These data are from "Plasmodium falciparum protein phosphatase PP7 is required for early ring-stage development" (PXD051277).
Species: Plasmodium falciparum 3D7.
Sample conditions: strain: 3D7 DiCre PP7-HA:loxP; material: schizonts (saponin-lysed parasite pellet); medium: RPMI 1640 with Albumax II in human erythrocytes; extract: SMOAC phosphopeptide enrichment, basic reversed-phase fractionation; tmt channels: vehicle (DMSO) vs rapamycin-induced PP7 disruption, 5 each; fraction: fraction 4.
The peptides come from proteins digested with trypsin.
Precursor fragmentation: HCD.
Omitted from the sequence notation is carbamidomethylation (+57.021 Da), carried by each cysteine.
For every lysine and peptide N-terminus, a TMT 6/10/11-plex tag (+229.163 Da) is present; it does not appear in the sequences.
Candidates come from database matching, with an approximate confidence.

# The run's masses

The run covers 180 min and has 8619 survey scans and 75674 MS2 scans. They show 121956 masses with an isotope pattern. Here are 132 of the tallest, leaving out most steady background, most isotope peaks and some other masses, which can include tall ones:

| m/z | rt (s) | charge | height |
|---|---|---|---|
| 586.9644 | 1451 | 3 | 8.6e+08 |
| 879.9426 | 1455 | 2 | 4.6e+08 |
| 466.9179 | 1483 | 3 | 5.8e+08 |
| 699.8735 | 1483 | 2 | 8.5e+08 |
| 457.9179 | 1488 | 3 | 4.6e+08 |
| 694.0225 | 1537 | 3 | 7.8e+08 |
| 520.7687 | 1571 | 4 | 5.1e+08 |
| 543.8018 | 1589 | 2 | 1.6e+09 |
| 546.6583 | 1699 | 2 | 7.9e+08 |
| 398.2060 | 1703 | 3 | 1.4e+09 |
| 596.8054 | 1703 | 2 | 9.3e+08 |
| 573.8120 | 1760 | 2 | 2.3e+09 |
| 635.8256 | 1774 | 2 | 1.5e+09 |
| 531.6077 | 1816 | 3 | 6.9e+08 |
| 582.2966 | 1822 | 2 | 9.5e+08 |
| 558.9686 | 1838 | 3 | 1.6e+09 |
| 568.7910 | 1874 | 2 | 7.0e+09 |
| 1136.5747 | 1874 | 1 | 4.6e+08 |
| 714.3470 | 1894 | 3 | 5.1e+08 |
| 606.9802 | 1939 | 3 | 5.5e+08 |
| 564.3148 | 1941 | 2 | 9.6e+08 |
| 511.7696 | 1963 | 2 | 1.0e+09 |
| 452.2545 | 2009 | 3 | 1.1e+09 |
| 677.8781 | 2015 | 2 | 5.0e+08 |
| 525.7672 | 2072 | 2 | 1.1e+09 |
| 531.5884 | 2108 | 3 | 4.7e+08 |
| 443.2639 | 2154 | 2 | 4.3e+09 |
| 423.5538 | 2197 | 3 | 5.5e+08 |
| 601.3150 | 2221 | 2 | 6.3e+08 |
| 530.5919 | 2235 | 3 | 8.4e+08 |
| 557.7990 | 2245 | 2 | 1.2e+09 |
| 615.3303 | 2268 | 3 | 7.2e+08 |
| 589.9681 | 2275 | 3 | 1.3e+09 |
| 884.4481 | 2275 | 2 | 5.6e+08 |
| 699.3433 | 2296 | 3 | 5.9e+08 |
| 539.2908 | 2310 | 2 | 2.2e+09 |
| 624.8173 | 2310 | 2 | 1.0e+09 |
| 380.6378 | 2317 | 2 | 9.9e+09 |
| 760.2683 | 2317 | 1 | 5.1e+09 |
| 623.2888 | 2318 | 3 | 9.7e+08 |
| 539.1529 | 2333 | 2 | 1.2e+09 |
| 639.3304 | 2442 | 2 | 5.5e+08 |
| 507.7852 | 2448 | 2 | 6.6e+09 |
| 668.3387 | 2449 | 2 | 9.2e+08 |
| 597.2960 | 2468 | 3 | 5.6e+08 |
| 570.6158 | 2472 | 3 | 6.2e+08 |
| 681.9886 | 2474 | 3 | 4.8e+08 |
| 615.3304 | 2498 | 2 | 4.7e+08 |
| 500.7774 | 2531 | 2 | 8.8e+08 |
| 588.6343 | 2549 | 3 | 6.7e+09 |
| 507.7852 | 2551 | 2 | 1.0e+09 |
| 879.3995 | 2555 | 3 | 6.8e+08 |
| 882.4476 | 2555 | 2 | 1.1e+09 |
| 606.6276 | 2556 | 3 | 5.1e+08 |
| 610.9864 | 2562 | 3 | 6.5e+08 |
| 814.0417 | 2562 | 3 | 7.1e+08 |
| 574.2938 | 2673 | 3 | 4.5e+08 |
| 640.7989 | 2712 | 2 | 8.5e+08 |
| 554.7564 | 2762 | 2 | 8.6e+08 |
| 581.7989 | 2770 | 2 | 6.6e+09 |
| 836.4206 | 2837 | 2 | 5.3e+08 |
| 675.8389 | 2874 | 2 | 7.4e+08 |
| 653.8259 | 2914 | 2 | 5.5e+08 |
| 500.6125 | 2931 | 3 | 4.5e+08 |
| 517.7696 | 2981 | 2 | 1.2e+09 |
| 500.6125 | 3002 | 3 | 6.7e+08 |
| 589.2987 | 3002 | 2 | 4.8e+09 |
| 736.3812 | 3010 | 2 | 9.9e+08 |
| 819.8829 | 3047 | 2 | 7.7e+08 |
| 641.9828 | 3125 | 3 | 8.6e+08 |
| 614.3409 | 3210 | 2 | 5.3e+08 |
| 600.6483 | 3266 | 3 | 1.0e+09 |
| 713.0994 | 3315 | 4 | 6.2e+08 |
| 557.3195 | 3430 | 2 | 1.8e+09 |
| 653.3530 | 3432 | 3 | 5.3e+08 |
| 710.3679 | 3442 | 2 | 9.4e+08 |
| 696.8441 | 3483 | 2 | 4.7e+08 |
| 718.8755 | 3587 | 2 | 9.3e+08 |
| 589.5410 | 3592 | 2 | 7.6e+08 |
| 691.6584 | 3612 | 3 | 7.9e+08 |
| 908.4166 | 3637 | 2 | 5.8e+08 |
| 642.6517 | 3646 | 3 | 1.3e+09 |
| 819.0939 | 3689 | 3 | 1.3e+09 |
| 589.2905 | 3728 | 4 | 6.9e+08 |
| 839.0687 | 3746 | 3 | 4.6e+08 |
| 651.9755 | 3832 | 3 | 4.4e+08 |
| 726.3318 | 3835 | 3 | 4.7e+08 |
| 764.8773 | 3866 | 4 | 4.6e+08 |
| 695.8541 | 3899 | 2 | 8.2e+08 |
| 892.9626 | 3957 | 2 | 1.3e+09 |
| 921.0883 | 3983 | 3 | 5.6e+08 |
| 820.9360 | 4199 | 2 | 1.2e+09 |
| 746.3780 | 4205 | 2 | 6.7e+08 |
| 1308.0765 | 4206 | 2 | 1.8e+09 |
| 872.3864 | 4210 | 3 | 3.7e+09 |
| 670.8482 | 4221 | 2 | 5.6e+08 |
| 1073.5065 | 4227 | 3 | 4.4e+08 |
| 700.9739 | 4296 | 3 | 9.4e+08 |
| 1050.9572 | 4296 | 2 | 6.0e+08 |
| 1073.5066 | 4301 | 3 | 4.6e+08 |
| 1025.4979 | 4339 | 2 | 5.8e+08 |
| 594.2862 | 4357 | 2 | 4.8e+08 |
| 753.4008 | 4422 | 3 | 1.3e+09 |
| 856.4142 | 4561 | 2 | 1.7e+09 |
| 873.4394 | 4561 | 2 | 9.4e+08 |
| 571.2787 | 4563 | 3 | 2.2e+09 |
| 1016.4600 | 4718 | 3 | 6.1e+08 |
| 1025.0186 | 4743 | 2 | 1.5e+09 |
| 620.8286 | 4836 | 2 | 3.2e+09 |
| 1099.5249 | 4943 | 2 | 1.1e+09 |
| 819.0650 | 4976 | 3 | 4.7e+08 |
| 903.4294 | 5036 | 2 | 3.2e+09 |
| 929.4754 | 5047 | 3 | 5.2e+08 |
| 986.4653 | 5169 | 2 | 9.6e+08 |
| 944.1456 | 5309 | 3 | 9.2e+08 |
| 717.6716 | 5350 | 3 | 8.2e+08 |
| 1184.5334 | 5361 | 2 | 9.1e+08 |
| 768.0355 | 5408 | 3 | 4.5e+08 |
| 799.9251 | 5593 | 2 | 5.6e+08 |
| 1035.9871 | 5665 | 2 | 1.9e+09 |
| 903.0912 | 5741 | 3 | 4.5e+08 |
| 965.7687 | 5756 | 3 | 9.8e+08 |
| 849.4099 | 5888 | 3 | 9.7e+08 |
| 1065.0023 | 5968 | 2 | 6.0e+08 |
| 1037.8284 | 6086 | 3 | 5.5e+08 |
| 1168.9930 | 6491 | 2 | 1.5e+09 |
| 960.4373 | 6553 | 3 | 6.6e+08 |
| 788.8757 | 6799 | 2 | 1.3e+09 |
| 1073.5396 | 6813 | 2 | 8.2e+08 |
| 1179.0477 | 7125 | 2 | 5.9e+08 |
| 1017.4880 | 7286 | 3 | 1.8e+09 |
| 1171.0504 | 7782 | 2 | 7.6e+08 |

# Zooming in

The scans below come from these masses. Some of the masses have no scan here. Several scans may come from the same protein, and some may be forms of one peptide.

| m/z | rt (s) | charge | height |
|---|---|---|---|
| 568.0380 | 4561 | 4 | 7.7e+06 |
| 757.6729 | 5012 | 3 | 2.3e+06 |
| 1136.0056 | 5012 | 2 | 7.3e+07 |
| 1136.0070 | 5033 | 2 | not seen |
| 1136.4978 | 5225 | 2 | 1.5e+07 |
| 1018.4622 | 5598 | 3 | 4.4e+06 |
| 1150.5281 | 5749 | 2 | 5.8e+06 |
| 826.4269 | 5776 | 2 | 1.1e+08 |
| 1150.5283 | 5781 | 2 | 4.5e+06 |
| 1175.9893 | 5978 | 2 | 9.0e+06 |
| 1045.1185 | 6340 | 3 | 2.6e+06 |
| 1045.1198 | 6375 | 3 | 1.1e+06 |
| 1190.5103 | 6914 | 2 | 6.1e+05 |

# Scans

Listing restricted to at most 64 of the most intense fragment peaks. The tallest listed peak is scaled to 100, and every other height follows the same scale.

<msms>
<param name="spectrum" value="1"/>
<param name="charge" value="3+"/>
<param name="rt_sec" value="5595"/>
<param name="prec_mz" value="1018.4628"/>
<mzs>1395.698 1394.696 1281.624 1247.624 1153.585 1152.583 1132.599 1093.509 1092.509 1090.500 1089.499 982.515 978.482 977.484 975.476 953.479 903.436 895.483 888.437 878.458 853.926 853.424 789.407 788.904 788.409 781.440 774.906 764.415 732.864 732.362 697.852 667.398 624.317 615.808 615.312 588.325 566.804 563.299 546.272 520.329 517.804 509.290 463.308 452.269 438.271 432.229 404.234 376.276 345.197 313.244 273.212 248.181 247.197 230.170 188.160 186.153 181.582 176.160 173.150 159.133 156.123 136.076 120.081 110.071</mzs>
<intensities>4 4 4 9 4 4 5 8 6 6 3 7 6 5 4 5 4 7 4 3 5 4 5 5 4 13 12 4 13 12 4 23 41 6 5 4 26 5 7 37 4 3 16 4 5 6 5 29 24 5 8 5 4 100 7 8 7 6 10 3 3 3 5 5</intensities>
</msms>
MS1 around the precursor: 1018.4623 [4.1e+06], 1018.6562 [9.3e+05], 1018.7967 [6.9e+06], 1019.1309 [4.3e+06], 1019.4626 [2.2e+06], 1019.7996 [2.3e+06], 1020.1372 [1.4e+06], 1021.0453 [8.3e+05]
Candidates, best first:
  DSNKNDDFS[Phospho]LES[Phospho]TSNNFGSK	65%
  DSNKNDDFS[Phospho]LEST[Phospho]SNNFGSK	30%
Protein: Uncharacterized protein (PF3D7_1014900, Q8IJP6)
What each peak is for the leading candidate: {"120.08": "imm F", "230.17": "cleaved tag", "345.20": "b1", "376.28": "y1", "404.23": "a2", "432.23": "b2", "452.27": "b4++", "463.31": "y2", "509.29": "b5++", "520.33": "y3", "546.27": "b3", "566.80": "b6++", "615.31": "b7-H2O++", "615.81": "b7-NH3++", "624.32": "b7++", "667.40": "y4", "697.85": "b8++", "732.36": "b9-H3PO4++", "732.86": "b9-H3PO4++ iso1", "764.42": "y5-NH3", "781.44": "y5", "788.90": "b10-H3PO4++", "789.41": "b10-H3PO4++ iso1", "853.42": "b11-H3PO4++", "853.93": "b11-H3PO4++ iso1", "878.46": "y6-NH3", "895.48": "y6", "982.52": "y7", "1132.60": "b6", "1152.58": "y9-H3PO4", "1153.59": "y9-H3PO4 iso1", "1247.62": "b7", "1281.62": "y10-H3PO4", "1394.70": "b8", "1395.70": "b8 iso1"}

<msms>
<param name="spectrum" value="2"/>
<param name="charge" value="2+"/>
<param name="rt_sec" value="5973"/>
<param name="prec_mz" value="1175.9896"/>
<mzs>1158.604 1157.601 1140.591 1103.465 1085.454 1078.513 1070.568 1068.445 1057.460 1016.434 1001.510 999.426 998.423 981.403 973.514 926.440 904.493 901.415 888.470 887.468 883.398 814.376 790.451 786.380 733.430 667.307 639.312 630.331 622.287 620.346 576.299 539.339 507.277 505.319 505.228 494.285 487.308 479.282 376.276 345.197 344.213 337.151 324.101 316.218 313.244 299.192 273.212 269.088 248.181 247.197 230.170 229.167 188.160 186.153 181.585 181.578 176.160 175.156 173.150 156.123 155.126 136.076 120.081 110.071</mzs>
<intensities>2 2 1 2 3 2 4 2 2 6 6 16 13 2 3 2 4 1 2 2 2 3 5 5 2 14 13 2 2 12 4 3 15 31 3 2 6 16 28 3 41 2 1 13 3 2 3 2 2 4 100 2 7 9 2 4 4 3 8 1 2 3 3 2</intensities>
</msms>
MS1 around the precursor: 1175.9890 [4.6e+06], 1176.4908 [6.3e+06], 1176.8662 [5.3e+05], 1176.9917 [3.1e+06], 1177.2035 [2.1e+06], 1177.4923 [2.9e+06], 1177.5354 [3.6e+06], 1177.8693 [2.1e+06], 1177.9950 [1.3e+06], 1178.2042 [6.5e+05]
Candidates, best first:
  NYCFSDS[Phospho]PS[Phospho]NGIDEK	90%
  NYCFS[Phospho]DSPS[Phospho]NGIDEK	5%
Protein: Uncharacterized protein (PF3D7_1014900, Q8IJP6)
What each peak is for the leading candidate: {"120.08": "imm F", "136.08": "imm Y", "230.17": "cleaved tag", "316.22": "a1", "324.10": "int(YC)", "344.21": "b1", "376.28": "y1", "479.28": "a2", "487.31": "y2-H2O", "505.32": "y2", "507.28": "b2", "620.35": "y3", "639.31": "a3", "667.31": "b3", "733.43": "y4", "786.38": "a4", "790.45": "y5", "814.38": "b4", "883.40": "b5-H2O", "887.47": "y6-NH3", "888.47": "y6-NH3 iso1", "901.42": "b5", "904.49": "y6", "973.51": "y7-H3PO4", "998.42": "b6-H2O", "999.43": "b6-H2O iso1", "1016.43": "b6", "1070.57": "y8-H3PO4", "1085.45": "b7-H3PO4"}

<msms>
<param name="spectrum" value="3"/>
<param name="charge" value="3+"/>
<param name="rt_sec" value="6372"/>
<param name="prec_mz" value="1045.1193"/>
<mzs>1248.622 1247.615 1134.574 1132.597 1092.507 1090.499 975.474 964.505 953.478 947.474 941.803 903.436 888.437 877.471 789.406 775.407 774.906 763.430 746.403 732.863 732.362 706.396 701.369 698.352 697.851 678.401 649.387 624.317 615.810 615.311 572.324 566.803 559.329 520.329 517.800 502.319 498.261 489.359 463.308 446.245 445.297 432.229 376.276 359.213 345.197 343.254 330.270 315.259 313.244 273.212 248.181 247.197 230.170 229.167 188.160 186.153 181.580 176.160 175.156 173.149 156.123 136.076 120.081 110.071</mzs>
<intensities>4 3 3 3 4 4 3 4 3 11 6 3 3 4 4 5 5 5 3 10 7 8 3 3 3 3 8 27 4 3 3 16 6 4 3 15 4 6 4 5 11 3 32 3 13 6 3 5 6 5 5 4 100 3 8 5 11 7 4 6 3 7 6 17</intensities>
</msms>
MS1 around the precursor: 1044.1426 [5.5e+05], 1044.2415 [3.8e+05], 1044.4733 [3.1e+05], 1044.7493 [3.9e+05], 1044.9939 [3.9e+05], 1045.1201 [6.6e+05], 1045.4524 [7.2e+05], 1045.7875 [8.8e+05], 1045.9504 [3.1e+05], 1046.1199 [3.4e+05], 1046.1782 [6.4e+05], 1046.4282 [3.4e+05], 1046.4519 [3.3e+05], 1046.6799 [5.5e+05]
Candidates, best first:
  DSNKNDDFS[Phospho]LES[Phospho]TSNNFGS[Phospho]K	55%
  DSNKNDDFS[Phospho]LEST[Phospho]SNNFGS[Phospho]K	30%
  DSNKNDDFS[Phospho]LESTS[Phospho]NNFGS[Phospho]K	5%
Protein: Uncharacterized protein (PF3D7_1014900, Q8IJP6)
What each peak is for the leading candidate: {"120.08": "imm F", "230.17": "cleaved tag", "345.20": "b1", "376.28": "y1", "432.23": "b2", "445.30": "y2-H3PO4", "502.32": "y3-H3PO4", "566.80": "b6++", "615.31": "b7-H2O++", "615.81": "b7-NH3++", "624.32": "b7++", "649.39": "y4-H3PO4", "697.85": "b8++", "698.35": "b8++ iso1", "732.36": "b9-H3PO4++", "732.86": "b9-H3PO4++ iso1", "763.43": "y5-H3PO4", "877.47": "y6-H3PO4", "964.51": "y7-H3PO4", "1132.60": "b6", "1247.62": "b7", "1248.62": "b7 iso1"}

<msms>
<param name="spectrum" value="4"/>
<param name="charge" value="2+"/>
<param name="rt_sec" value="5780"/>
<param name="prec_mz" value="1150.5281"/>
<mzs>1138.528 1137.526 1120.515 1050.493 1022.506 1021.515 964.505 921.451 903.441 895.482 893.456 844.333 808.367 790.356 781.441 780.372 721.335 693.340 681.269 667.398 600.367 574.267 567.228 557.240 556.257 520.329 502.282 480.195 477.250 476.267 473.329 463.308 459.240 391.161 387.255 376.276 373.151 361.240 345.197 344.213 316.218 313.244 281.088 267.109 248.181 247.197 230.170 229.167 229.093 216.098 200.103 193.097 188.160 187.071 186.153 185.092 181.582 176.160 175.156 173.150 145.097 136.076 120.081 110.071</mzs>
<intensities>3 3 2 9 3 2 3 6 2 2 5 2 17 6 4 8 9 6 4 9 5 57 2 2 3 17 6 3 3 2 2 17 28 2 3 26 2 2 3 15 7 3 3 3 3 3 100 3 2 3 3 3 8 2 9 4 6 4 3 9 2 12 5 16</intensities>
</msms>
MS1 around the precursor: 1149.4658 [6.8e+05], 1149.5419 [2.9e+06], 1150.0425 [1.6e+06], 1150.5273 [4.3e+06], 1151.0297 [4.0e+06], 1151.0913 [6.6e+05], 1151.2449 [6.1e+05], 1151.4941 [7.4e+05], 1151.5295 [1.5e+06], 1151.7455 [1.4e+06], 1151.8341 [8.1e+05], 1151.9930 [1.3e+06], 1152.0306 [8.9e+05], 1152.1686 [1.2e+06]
Candidates, best first:
  NDDFSLESTS[Phospho]NNFGSK	80%
  NDDFSLEST[Phospho]SNNFGSK	15%
Protein: Uncharacterized protein (PF3D7_1014900, Q8IJP6)
What each peak is for the leading candidate: {"120.08": "imm F", "229.09": "int(NN)", "230.17": "cleaved tag", "316.22": "a1", "344.21": "b1", "376.28": "y1", "459.24": "b2", "463.31": "y2", "520.33": "y3", "556.26": "b3-H2O", "557.24": "b3-NH3", "574.27": "b3", "667.40": "y4", "693.34": "a4", "721.34": "b4", "780.37": "a5", "781.44": "y5", "790.36": "y12++", "808.37": "b5", "893.46": "a6", "895.48": "y6", "903.44": "b6-H2O", "921.45": "b6", "964.51": "y7-H3PO4", "1022.51": "a7", "1050.49": "b7", "1137.53": "b8", "1138.53": "b8 iso1"}

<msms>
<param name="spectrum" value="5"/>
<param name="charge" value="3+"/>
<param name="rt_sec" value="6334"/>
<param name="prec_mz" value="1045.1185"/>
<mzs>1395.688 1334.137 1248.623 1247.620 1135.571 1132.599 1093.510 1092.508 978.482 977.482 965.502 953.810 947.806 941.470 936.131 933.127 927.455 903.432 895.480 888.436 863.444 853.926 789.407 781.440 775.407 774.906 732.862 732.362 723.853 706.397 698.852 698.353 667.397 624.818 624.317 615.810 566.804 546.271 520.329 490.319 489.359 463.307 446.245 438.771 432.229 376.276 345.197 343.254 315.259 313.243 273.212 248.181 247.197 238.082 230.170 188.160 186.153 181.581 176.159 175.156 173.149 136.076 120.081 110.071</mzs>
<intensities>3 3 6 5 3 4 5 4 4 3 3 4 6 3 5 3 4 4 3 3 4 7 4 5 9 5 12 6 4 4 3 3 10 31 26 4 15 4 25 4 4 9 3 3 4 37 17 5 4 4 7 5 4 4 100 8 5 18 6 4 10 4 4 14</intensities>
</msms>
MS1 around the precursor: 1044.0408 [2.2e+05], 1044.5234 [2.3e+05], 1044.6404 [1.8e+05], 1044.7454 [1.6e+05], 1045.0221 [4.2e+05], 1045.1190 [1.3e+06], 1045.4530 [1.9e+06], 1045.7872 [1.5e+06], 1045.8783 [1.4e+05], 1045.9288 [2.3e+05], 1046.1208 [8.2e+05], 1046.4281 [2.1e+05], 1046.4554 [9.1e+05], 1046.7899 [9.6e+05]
Candidates, best first:
  DSNKNDDFS[Phospho]LES[Phospho]TS[Phospho]NNFGSK	40%
  DSNKNDDFS[Phospho]LES[Phospho]T[Phospho]SNNFGSK	35%
  DSNKNDDFS[Phospho]LEST[Phospho]S[Phospho]NNFGSK	20%
Protein: Uncharacterized protein (PF3D7_1014900, Q8IJP6)
What each peak is for the leading candidate: {"120.08": "imm F", "230.17": "cleaved tag", "345.20": "b1", "376.28": "y1", "432.23": "b2", "463.31": "y2", "520.33": "y3", "546.27": "b3", "566.80": "b6++", "624.32": "b7++", "624.82": "b7++ iso1", "667.40": "y4", "732.36": "b9-H3PO4++", "781.44": "y5", "895.48": "y6", "1132.60": "b6", "1247.62": "b7", "1248.62": "b7 iso1"}

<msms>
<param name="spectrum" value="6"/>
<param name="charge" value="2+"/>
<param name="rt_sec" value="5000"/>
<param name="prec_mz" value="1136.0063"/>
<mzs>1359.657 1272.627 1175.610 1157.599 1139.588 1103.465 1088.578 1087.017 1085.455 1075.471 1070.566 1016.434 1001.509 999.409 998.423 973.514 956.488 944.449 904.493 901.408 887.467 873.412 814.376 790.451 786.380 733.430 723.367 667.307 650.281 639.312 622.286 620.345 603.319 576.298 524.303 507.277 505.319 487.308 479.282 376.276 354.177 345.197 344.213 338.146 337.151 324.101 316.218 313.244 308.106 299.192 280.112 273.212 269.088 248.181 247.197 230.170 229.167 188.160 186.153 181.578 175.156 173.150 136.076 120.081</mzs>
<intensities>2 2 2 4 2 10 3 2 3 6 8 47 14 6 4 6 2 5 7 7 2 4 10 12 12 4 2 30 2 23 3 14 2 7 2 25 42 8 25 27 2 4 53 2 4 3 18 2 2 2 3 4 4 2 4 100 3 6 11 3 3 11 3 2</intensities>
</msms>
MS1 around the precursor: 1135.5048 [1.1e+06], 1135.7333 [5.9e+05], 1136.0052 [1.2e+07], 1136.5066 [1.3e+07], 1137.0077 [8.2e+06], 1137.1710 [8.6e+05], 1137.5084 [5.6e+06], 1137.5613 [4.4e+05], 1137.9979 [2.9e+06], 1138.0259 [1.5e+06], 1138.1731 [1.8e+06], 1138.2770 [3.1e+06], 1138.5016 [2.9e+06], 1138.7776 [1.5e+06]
Compared with scan 2, the neutral mass is about 79.97 Da lighter. Recurring here: that scan's b5, b6, y1, y2, y3, y4, y5 and y6.
Candidates, best first:
  NYCFSDSPS[Phospho]NGIDEK	90%
  NYCFSDS[Phospho]PSNGIDEK	10%
Protein: Uncharacterized protein (PF3D7_1014900, Q8IJP6)
What each peak is for the leading candidate: {"120.08": "imm F", "136.08": "imm Y", "230.17": "cleaved tag", "280.11": "int(CF-CO)", "308.11": "int(CF)", "316.22": "a1", "324.10": "int(YC)", "344.21": "b1", "376.28": "y1", "479.28": "a2", "487.31": "y2-H2O", "505.32": "y2", "507.28": "b2", "603.32": "y3-NH3", "620.35": "y3", "639.31": "a3", "650.28": "b3-NH3", "667.31": "b3", "733.43": "y4", "786.38": "a4", "790.45": "y5", "814.38": "b4", "873.41": "a5", "887.47": "y6-NH3", "901.41": "b5", "904.49": "y6", "973.51": "y7-H3PO4", "998.42": "b6-H2O", "999.41": "b6-NH3", "1016.43": "b6", "1070.57": "y8-H3PO4", "1075.47": "a7", "1085.46": "b7-H2O", "1087.02": "precursor-H3PO4++", "1103.47": "b7", "1157.60": "y9-H3PO4", "1272.63": "y10-H3PO4", "1359.66": "y11-H3PO4"}

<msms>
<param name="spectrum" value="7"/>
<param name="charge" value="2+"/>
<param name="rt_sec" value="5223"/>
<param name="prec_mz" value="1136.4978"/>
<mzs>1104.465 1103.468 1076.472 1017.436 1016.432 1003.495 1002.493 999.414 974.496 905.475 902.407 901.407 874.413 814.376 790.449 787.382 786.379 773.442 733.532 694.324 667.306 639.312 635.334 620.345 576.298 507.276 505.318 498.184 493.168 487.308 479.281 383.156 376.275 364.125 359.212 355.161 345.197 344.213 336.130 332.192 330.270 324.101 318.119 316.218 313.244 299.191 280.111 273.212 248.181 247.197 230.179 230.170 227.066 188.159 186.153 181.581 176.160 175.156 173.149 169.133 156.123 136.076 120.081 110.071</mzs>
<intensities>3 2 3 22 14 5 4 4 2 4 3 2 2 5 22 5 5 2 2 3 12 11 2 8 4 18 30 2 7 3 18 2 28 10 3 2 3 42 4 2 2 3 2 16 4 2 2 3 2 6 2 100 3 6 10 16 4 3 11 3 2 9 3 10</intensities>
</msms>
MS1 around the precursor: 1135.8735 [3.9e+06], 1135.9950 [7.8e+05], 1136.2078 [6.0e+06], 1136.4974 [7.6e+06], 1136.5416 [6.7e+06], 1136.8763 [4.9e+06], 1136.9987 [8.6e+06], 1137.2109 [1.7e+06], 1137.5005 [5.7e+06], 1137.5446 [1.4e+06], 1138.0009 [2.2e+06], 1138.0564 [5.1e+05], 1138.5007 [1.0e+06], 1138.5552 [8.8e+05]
Compared with scan 6, the neutral mass is about 0.98 Da heavier. Recurring here: scan 6's b4, b5, b6, b7, y1, y2, y3 and y5. Moved by the same mass: that scan's y6 to 905.48.
Candidates, best first:
  NYCFSDSPS[Phospho]N[Deamidated]GIDEK	90%
Protein: Uncharacterized protein (PF3D7_1014900, Q8IJP6)
What each peak is: {"120.08": "imm F", "136.08": "imm Y", "230.17": "cleaved tag", "316.22": "a1", "324.10": "int(YC)", "344.21": "b1", "376.28": "y1", "479.28": "a2", "487.31": "y2-H2O", "505.32": "y2", "507.28": "b2", "620.35": "y3", "639.31": "a3", "667.31": "b3", "786.38": "a4", "790.45": "y5", "814.38": "b4", "901.41": "b5", "905.48": "y6", "974.50": "y7-H3PO4", "999.41": "b6-NH3", "1016.43": "b6", "1103.47": "b7"}

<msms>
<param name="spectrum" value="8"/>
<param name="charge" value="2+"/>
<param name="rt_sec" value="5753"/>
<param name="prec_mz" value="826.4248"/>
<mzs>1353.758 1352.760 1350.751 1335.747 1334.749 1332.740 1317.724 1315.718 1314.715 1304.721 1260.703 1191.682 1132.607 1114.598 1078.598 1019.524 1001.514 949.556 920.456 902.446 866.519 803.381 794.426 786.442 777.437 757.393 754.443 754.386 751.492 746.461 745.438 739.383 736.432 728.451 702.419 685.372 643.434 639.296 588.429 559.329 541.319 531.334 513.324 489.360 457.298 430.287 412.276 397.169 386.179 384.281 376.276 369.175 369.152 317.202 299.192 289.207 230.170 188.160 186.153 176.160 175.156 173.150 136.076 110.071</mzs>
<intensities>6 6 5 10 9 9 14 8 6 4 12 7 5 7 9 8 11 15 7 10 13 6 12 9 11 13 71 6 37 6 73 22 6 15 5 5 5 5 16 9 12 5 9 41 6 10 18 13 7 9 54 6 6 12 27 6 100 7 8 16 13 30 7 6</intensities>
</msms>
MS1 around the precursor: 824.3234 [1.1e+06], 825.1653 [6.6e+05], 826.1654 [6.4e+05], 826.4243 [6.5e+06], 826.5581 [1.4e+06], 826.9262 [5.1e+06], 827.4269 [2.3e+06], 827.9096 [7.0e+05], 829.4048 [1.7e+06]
Candidates, best first:
  S[Phospho]LEM[Oxidation]DYVLK	99%
Protein: Uncharacterized protein (PF3D7_1014900, Q8IJP6)
What each peak is: {"136.08": "imm Y", "230.17": "cleaved tag", "369.18": "a1", "376.28": "y1", "397.17": "b1", "412.28": "b2-H3PO4", "489.36": "y2", "541.32": "b3-H3PO4", "588.43": "y3", "639.30": "b3", "751.49": "y4", "777.44": "precursor-H3PO4++", "794.43": "precursor-CH4SO++", "803.38": "b5-H3PO4", "866.52": "y5", "949.56": "y6-CH4SO", "1078.60": "y7-CH4SO", "1191.68": "y8-CH4SO"}

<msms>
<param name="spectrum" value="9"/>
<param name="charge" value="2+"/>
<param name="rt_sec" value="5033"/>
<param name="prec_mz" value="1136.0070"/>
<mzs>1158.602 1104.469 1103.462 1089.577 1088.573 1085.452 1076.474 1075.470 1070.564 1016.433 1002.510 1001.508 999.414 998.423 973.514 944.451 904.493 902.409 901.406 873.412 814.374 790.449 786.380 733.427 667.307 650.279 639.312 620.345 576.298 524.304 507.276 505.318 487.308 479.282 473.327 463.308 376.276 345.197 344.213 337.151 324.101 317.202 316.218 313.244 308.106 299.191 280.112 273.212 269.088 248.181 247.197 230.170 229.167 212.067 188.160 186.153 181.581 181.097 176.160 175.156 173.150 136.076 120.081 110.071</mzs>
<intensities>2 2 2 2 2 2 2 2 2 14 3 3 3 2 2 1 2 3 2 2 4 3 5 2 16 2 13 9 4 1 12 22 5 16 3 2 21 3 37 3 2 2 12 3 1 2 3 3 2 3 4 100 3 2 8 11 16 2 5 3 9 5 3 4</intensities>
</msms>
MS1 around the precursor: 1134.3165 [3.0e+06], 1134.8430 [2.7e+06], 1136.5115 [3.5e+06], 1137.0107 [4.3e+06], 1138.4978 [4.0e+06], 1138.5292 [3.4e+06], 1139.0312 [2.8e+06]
Candidates, best first:
  NYCFSDSPS[Phospho]NGIDEK	50%
  NYCFSDS[Phospho]PSNGIDEK	50%
Protein: Uncharacterized protein (PF3D7_1014900, Q8IJP6)
What each peak is for the leading candidate: {"120.08": "imm F", "136.08": "imm Y", "230.17": "cleaved tag", "280.11": "int(CF-CO)", "308.11": "int(CF)", "316.22": "a1", "324.10": "int(YC)", "344.21": "b1", "376.28": "y1", "479.28": "a2", "487.31": "y2-H2O", "505.32": "y2", "507.28": "b2", "620.35": "y3", "639.31": "a3", "650.28": "b3-NH3", "667.31": "b3", "733.43": "y4", "786.38": "a4", "790.45": "y5", "814.37": "b4", "873.41": "a5", "901.41": "b5", "902.41": "b5 iso1", "904.49": "y6", "973.51": "y7-H3PO4", "998.42": "b6-H2O", "999.41": "b6-NH3", "1016.43": "b6", "1070.56": "y8-H3PO4", "1075.47": "a7", "1076.47": "a7 iso1", "1085.45": "b7-H2O", "1103.46": "b7", "1104.47": "b7 iso1"}

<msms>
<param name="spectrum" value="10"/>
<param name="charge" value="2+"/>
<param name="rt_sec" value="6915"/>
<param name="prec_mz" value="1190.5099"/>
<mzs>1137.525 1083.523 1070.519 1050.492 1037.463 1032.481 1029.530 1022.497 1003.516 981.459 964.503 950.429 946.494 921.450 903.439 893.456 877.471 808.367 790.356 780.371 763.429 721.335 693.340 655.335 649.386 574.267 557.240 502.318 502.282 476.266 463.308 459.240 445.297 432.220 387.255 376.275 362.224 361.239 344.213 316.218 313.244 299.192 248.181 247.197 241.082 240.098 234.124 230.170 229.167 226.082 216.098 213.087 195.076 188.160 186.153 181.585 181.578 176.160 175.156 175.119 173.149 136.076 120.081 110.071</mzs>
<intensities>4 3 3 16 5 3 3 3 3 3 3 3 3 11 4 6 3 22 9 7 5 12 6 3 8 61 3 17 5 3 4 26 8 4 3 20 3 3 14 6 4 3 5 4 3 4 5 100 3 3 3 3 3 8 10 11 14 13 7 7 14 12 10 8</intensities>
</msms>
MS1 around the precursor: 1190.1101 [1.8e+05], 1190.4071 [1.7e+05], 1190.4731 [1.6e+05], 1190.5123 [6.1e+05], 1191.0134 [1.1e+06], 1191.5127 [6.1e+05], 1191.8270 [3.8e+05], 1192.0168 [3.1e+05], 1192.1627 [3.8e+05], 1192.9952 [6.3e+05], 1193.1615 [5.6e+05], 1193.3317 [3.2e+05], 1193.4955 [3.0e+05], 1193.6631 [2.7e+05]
Candidates, best first:
  NDDFSLEST[Phospho]SNNFGS[Phospho]K	80%
  NDDFSLES[Phospho]TSNNFGS[Phospho]K	10%
  NDDFSLESTS[Phospho]NNFGS[Phospho]K	10%
Protein: Uncharacterized protein (PF3D7_1014900, Q8IJP6)
What each peak is for the leading candidate: {"120.08": "imm F", "230.17": "cleaved tag", "316.22": "a1", "344.21": "b1", "376.28": "y1", "445.30": "y2-H3PO4", "459.24": "b2", "502.32": "y3-H3PO4", "557.24": "b3-NH3", "574.27": "b3", "649.39": "y4-H3PO4", "693.34": "a4", "721.34": "b4", "763.43": "y5-H3PO4", "780.37": "a5", "790.36": "b5-H2O", "808.37": "b5", "877.47": "y6-H3PO4", "893.46": "a6", "903.44": "b6-H2O", "921.45": "b6", "964.50": "y7-H3PO4", "1022.50": "a7", "1032.48": "b7-H2O", "1050.49": "b7", "1137.53": "b8"}

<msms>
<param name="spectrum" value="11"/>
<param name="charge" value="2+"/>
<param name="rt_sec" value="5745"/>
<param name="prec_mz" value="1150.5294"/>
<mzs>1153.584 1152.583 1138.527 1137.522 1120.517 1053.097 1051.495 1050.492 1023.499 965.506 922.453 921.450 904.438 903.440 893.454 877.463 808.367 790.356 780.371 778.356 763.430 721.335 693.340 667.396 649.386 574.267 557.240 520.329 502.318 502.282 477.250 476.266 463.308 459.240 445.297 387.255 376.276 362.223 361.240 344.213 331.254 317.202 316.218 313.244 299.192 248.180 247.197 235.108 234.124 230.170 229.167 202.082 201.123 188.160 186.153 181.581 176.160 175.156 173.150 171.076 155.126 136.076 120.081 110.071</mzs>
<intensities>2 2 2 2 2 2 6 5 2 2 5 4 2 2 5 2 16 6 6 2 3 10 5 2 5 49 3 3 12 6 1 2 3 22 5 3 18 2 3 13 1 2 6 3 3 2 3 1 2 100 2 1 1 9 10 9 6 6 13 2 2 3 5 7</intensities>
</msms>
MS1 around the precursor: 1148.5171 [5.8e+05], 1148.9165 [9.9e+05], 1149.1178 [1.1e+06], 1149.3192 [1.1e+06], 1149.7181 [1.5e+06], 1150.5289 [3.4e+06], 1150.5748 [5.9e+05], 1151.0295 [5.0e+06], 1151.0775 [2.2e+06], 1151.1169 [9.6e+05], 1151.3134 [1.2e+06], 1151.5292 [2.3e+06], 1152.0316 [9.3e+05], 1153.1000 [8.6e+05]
Candidates, best first:
  NDDFSLESTSNNFGS[Phospho]K	65%
  NDDFSLESTS[Phospho]NNFGSK	20%
  NDDFSLEST[Phospho]SNNFGSK	10%
Protein: Uncharacterized protein (PF3D7_1014900, Q8IJP6)
What each peak is for the leading candidate: {"120.08": "imm F", "201.12": "int(SL)", "202.08": "int(SN)", "230.17": "cleaved tag", "235.11": "int(FS)", "316.22": "a1", "344.21": "b1", "376.28": "y1", "445.30": "y2-H3PO4", "459.24": "b2", "502.32": "y3-H3PO4", "557.24": "b3-NH3", "574.27": "b3", "649.39": "y4-H3PO4", "693.34": "a4", "721.34": "b4", "763.43": "y5-H3PO4", "780.37": "a5", "790.36": "y12++", "808.37": "b5", "893.45": "a6", "903.44": "b6-H2O", "921.45": "b6", "1050.49": "b7", "1051.50": "b7 iso1", "1137.52": "b8", "1138.53": "b8 iso1", "1152.58": "y9-H3PO4", "1153.58": "y9-H3PO4 iso1"}

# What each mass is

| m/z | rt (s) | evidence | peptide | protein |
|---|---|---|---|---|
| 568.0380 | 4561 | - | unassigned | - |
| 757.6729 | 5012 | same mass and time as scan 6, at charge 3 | NYCFSDSPS[Phospho]NGIDEK (site uncertain) | Uncharacterized protein (Q8IJP6) |
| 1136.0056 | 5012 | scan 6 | NYCFSDSPS[Phospho]NGIDEK (site uncertain) | Uncharacterized protein (Q8IJP6) |
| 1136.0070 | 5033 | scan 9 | NYCFSDSPS[Phospho]NGIDEK (site uncertain) | Uncharacterized protein (Q8IJP6) |
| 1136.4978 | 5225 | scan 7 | NYCFSDSPS[Phospho]N[Deamidated]GIDEK | Uncharacterized protein (Q8IJP6) |
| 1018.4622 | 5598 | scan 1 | DSNKNDDFS[Phospho]LES[Phospho]TSNNFGSK (site uncertain) | Uncharacterized protein (Q8IJP6) |
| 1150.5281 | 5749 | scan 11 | NDDFSLESTSNNFGS[Phospho]K (site uncertain) | Uncharacterized protein (Q8IJP6) |
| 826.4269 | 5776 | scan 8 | S[Phospho]LEM[Oxidation]DYVLK | Uncharacterized protein (Q8IJP6) |
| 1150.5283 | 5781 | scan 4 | NDDFSLESTS[Phospho]NNFGSK (site uncertain) | Uncharacterized protein (Q8IJP6) |
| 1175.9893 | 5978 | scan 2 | NYCFSDS[Phospho]PS[Phospho]NGIDEK (site uncertain) | Uncharacterized protein (Q8IJP6) |
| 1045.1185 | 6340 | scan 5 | DSNKNDDFS[Phospho]LES[Phospho]TS[Phospho]NNFGSK (site uncertain) | Uncharacterized protein (Q8IJP6) |
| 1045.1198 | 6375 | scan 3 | DSNKNDDFS[Phospho]LES[Phospho]TSNNFGS[Phospho]K (site uncertain) | Uncharacterized protein (Q8IJP6) |
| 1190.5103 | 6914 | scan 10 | NDDFSLEST[Phospho]SNNFGS[Phospho]K (site uncertain) | Uncharacterized protein (Q8IJP6) |

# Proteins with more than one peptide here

- Scans 1, 2, 3, 4, 5, 6, 7, 8, 9, 10 and 11: 4 peptides of Uncharacterized protein (PF3D7_1014900, Q8IJP6). These scans cover residues 9-28, 65-79 and 82-90 of its 2279 residues.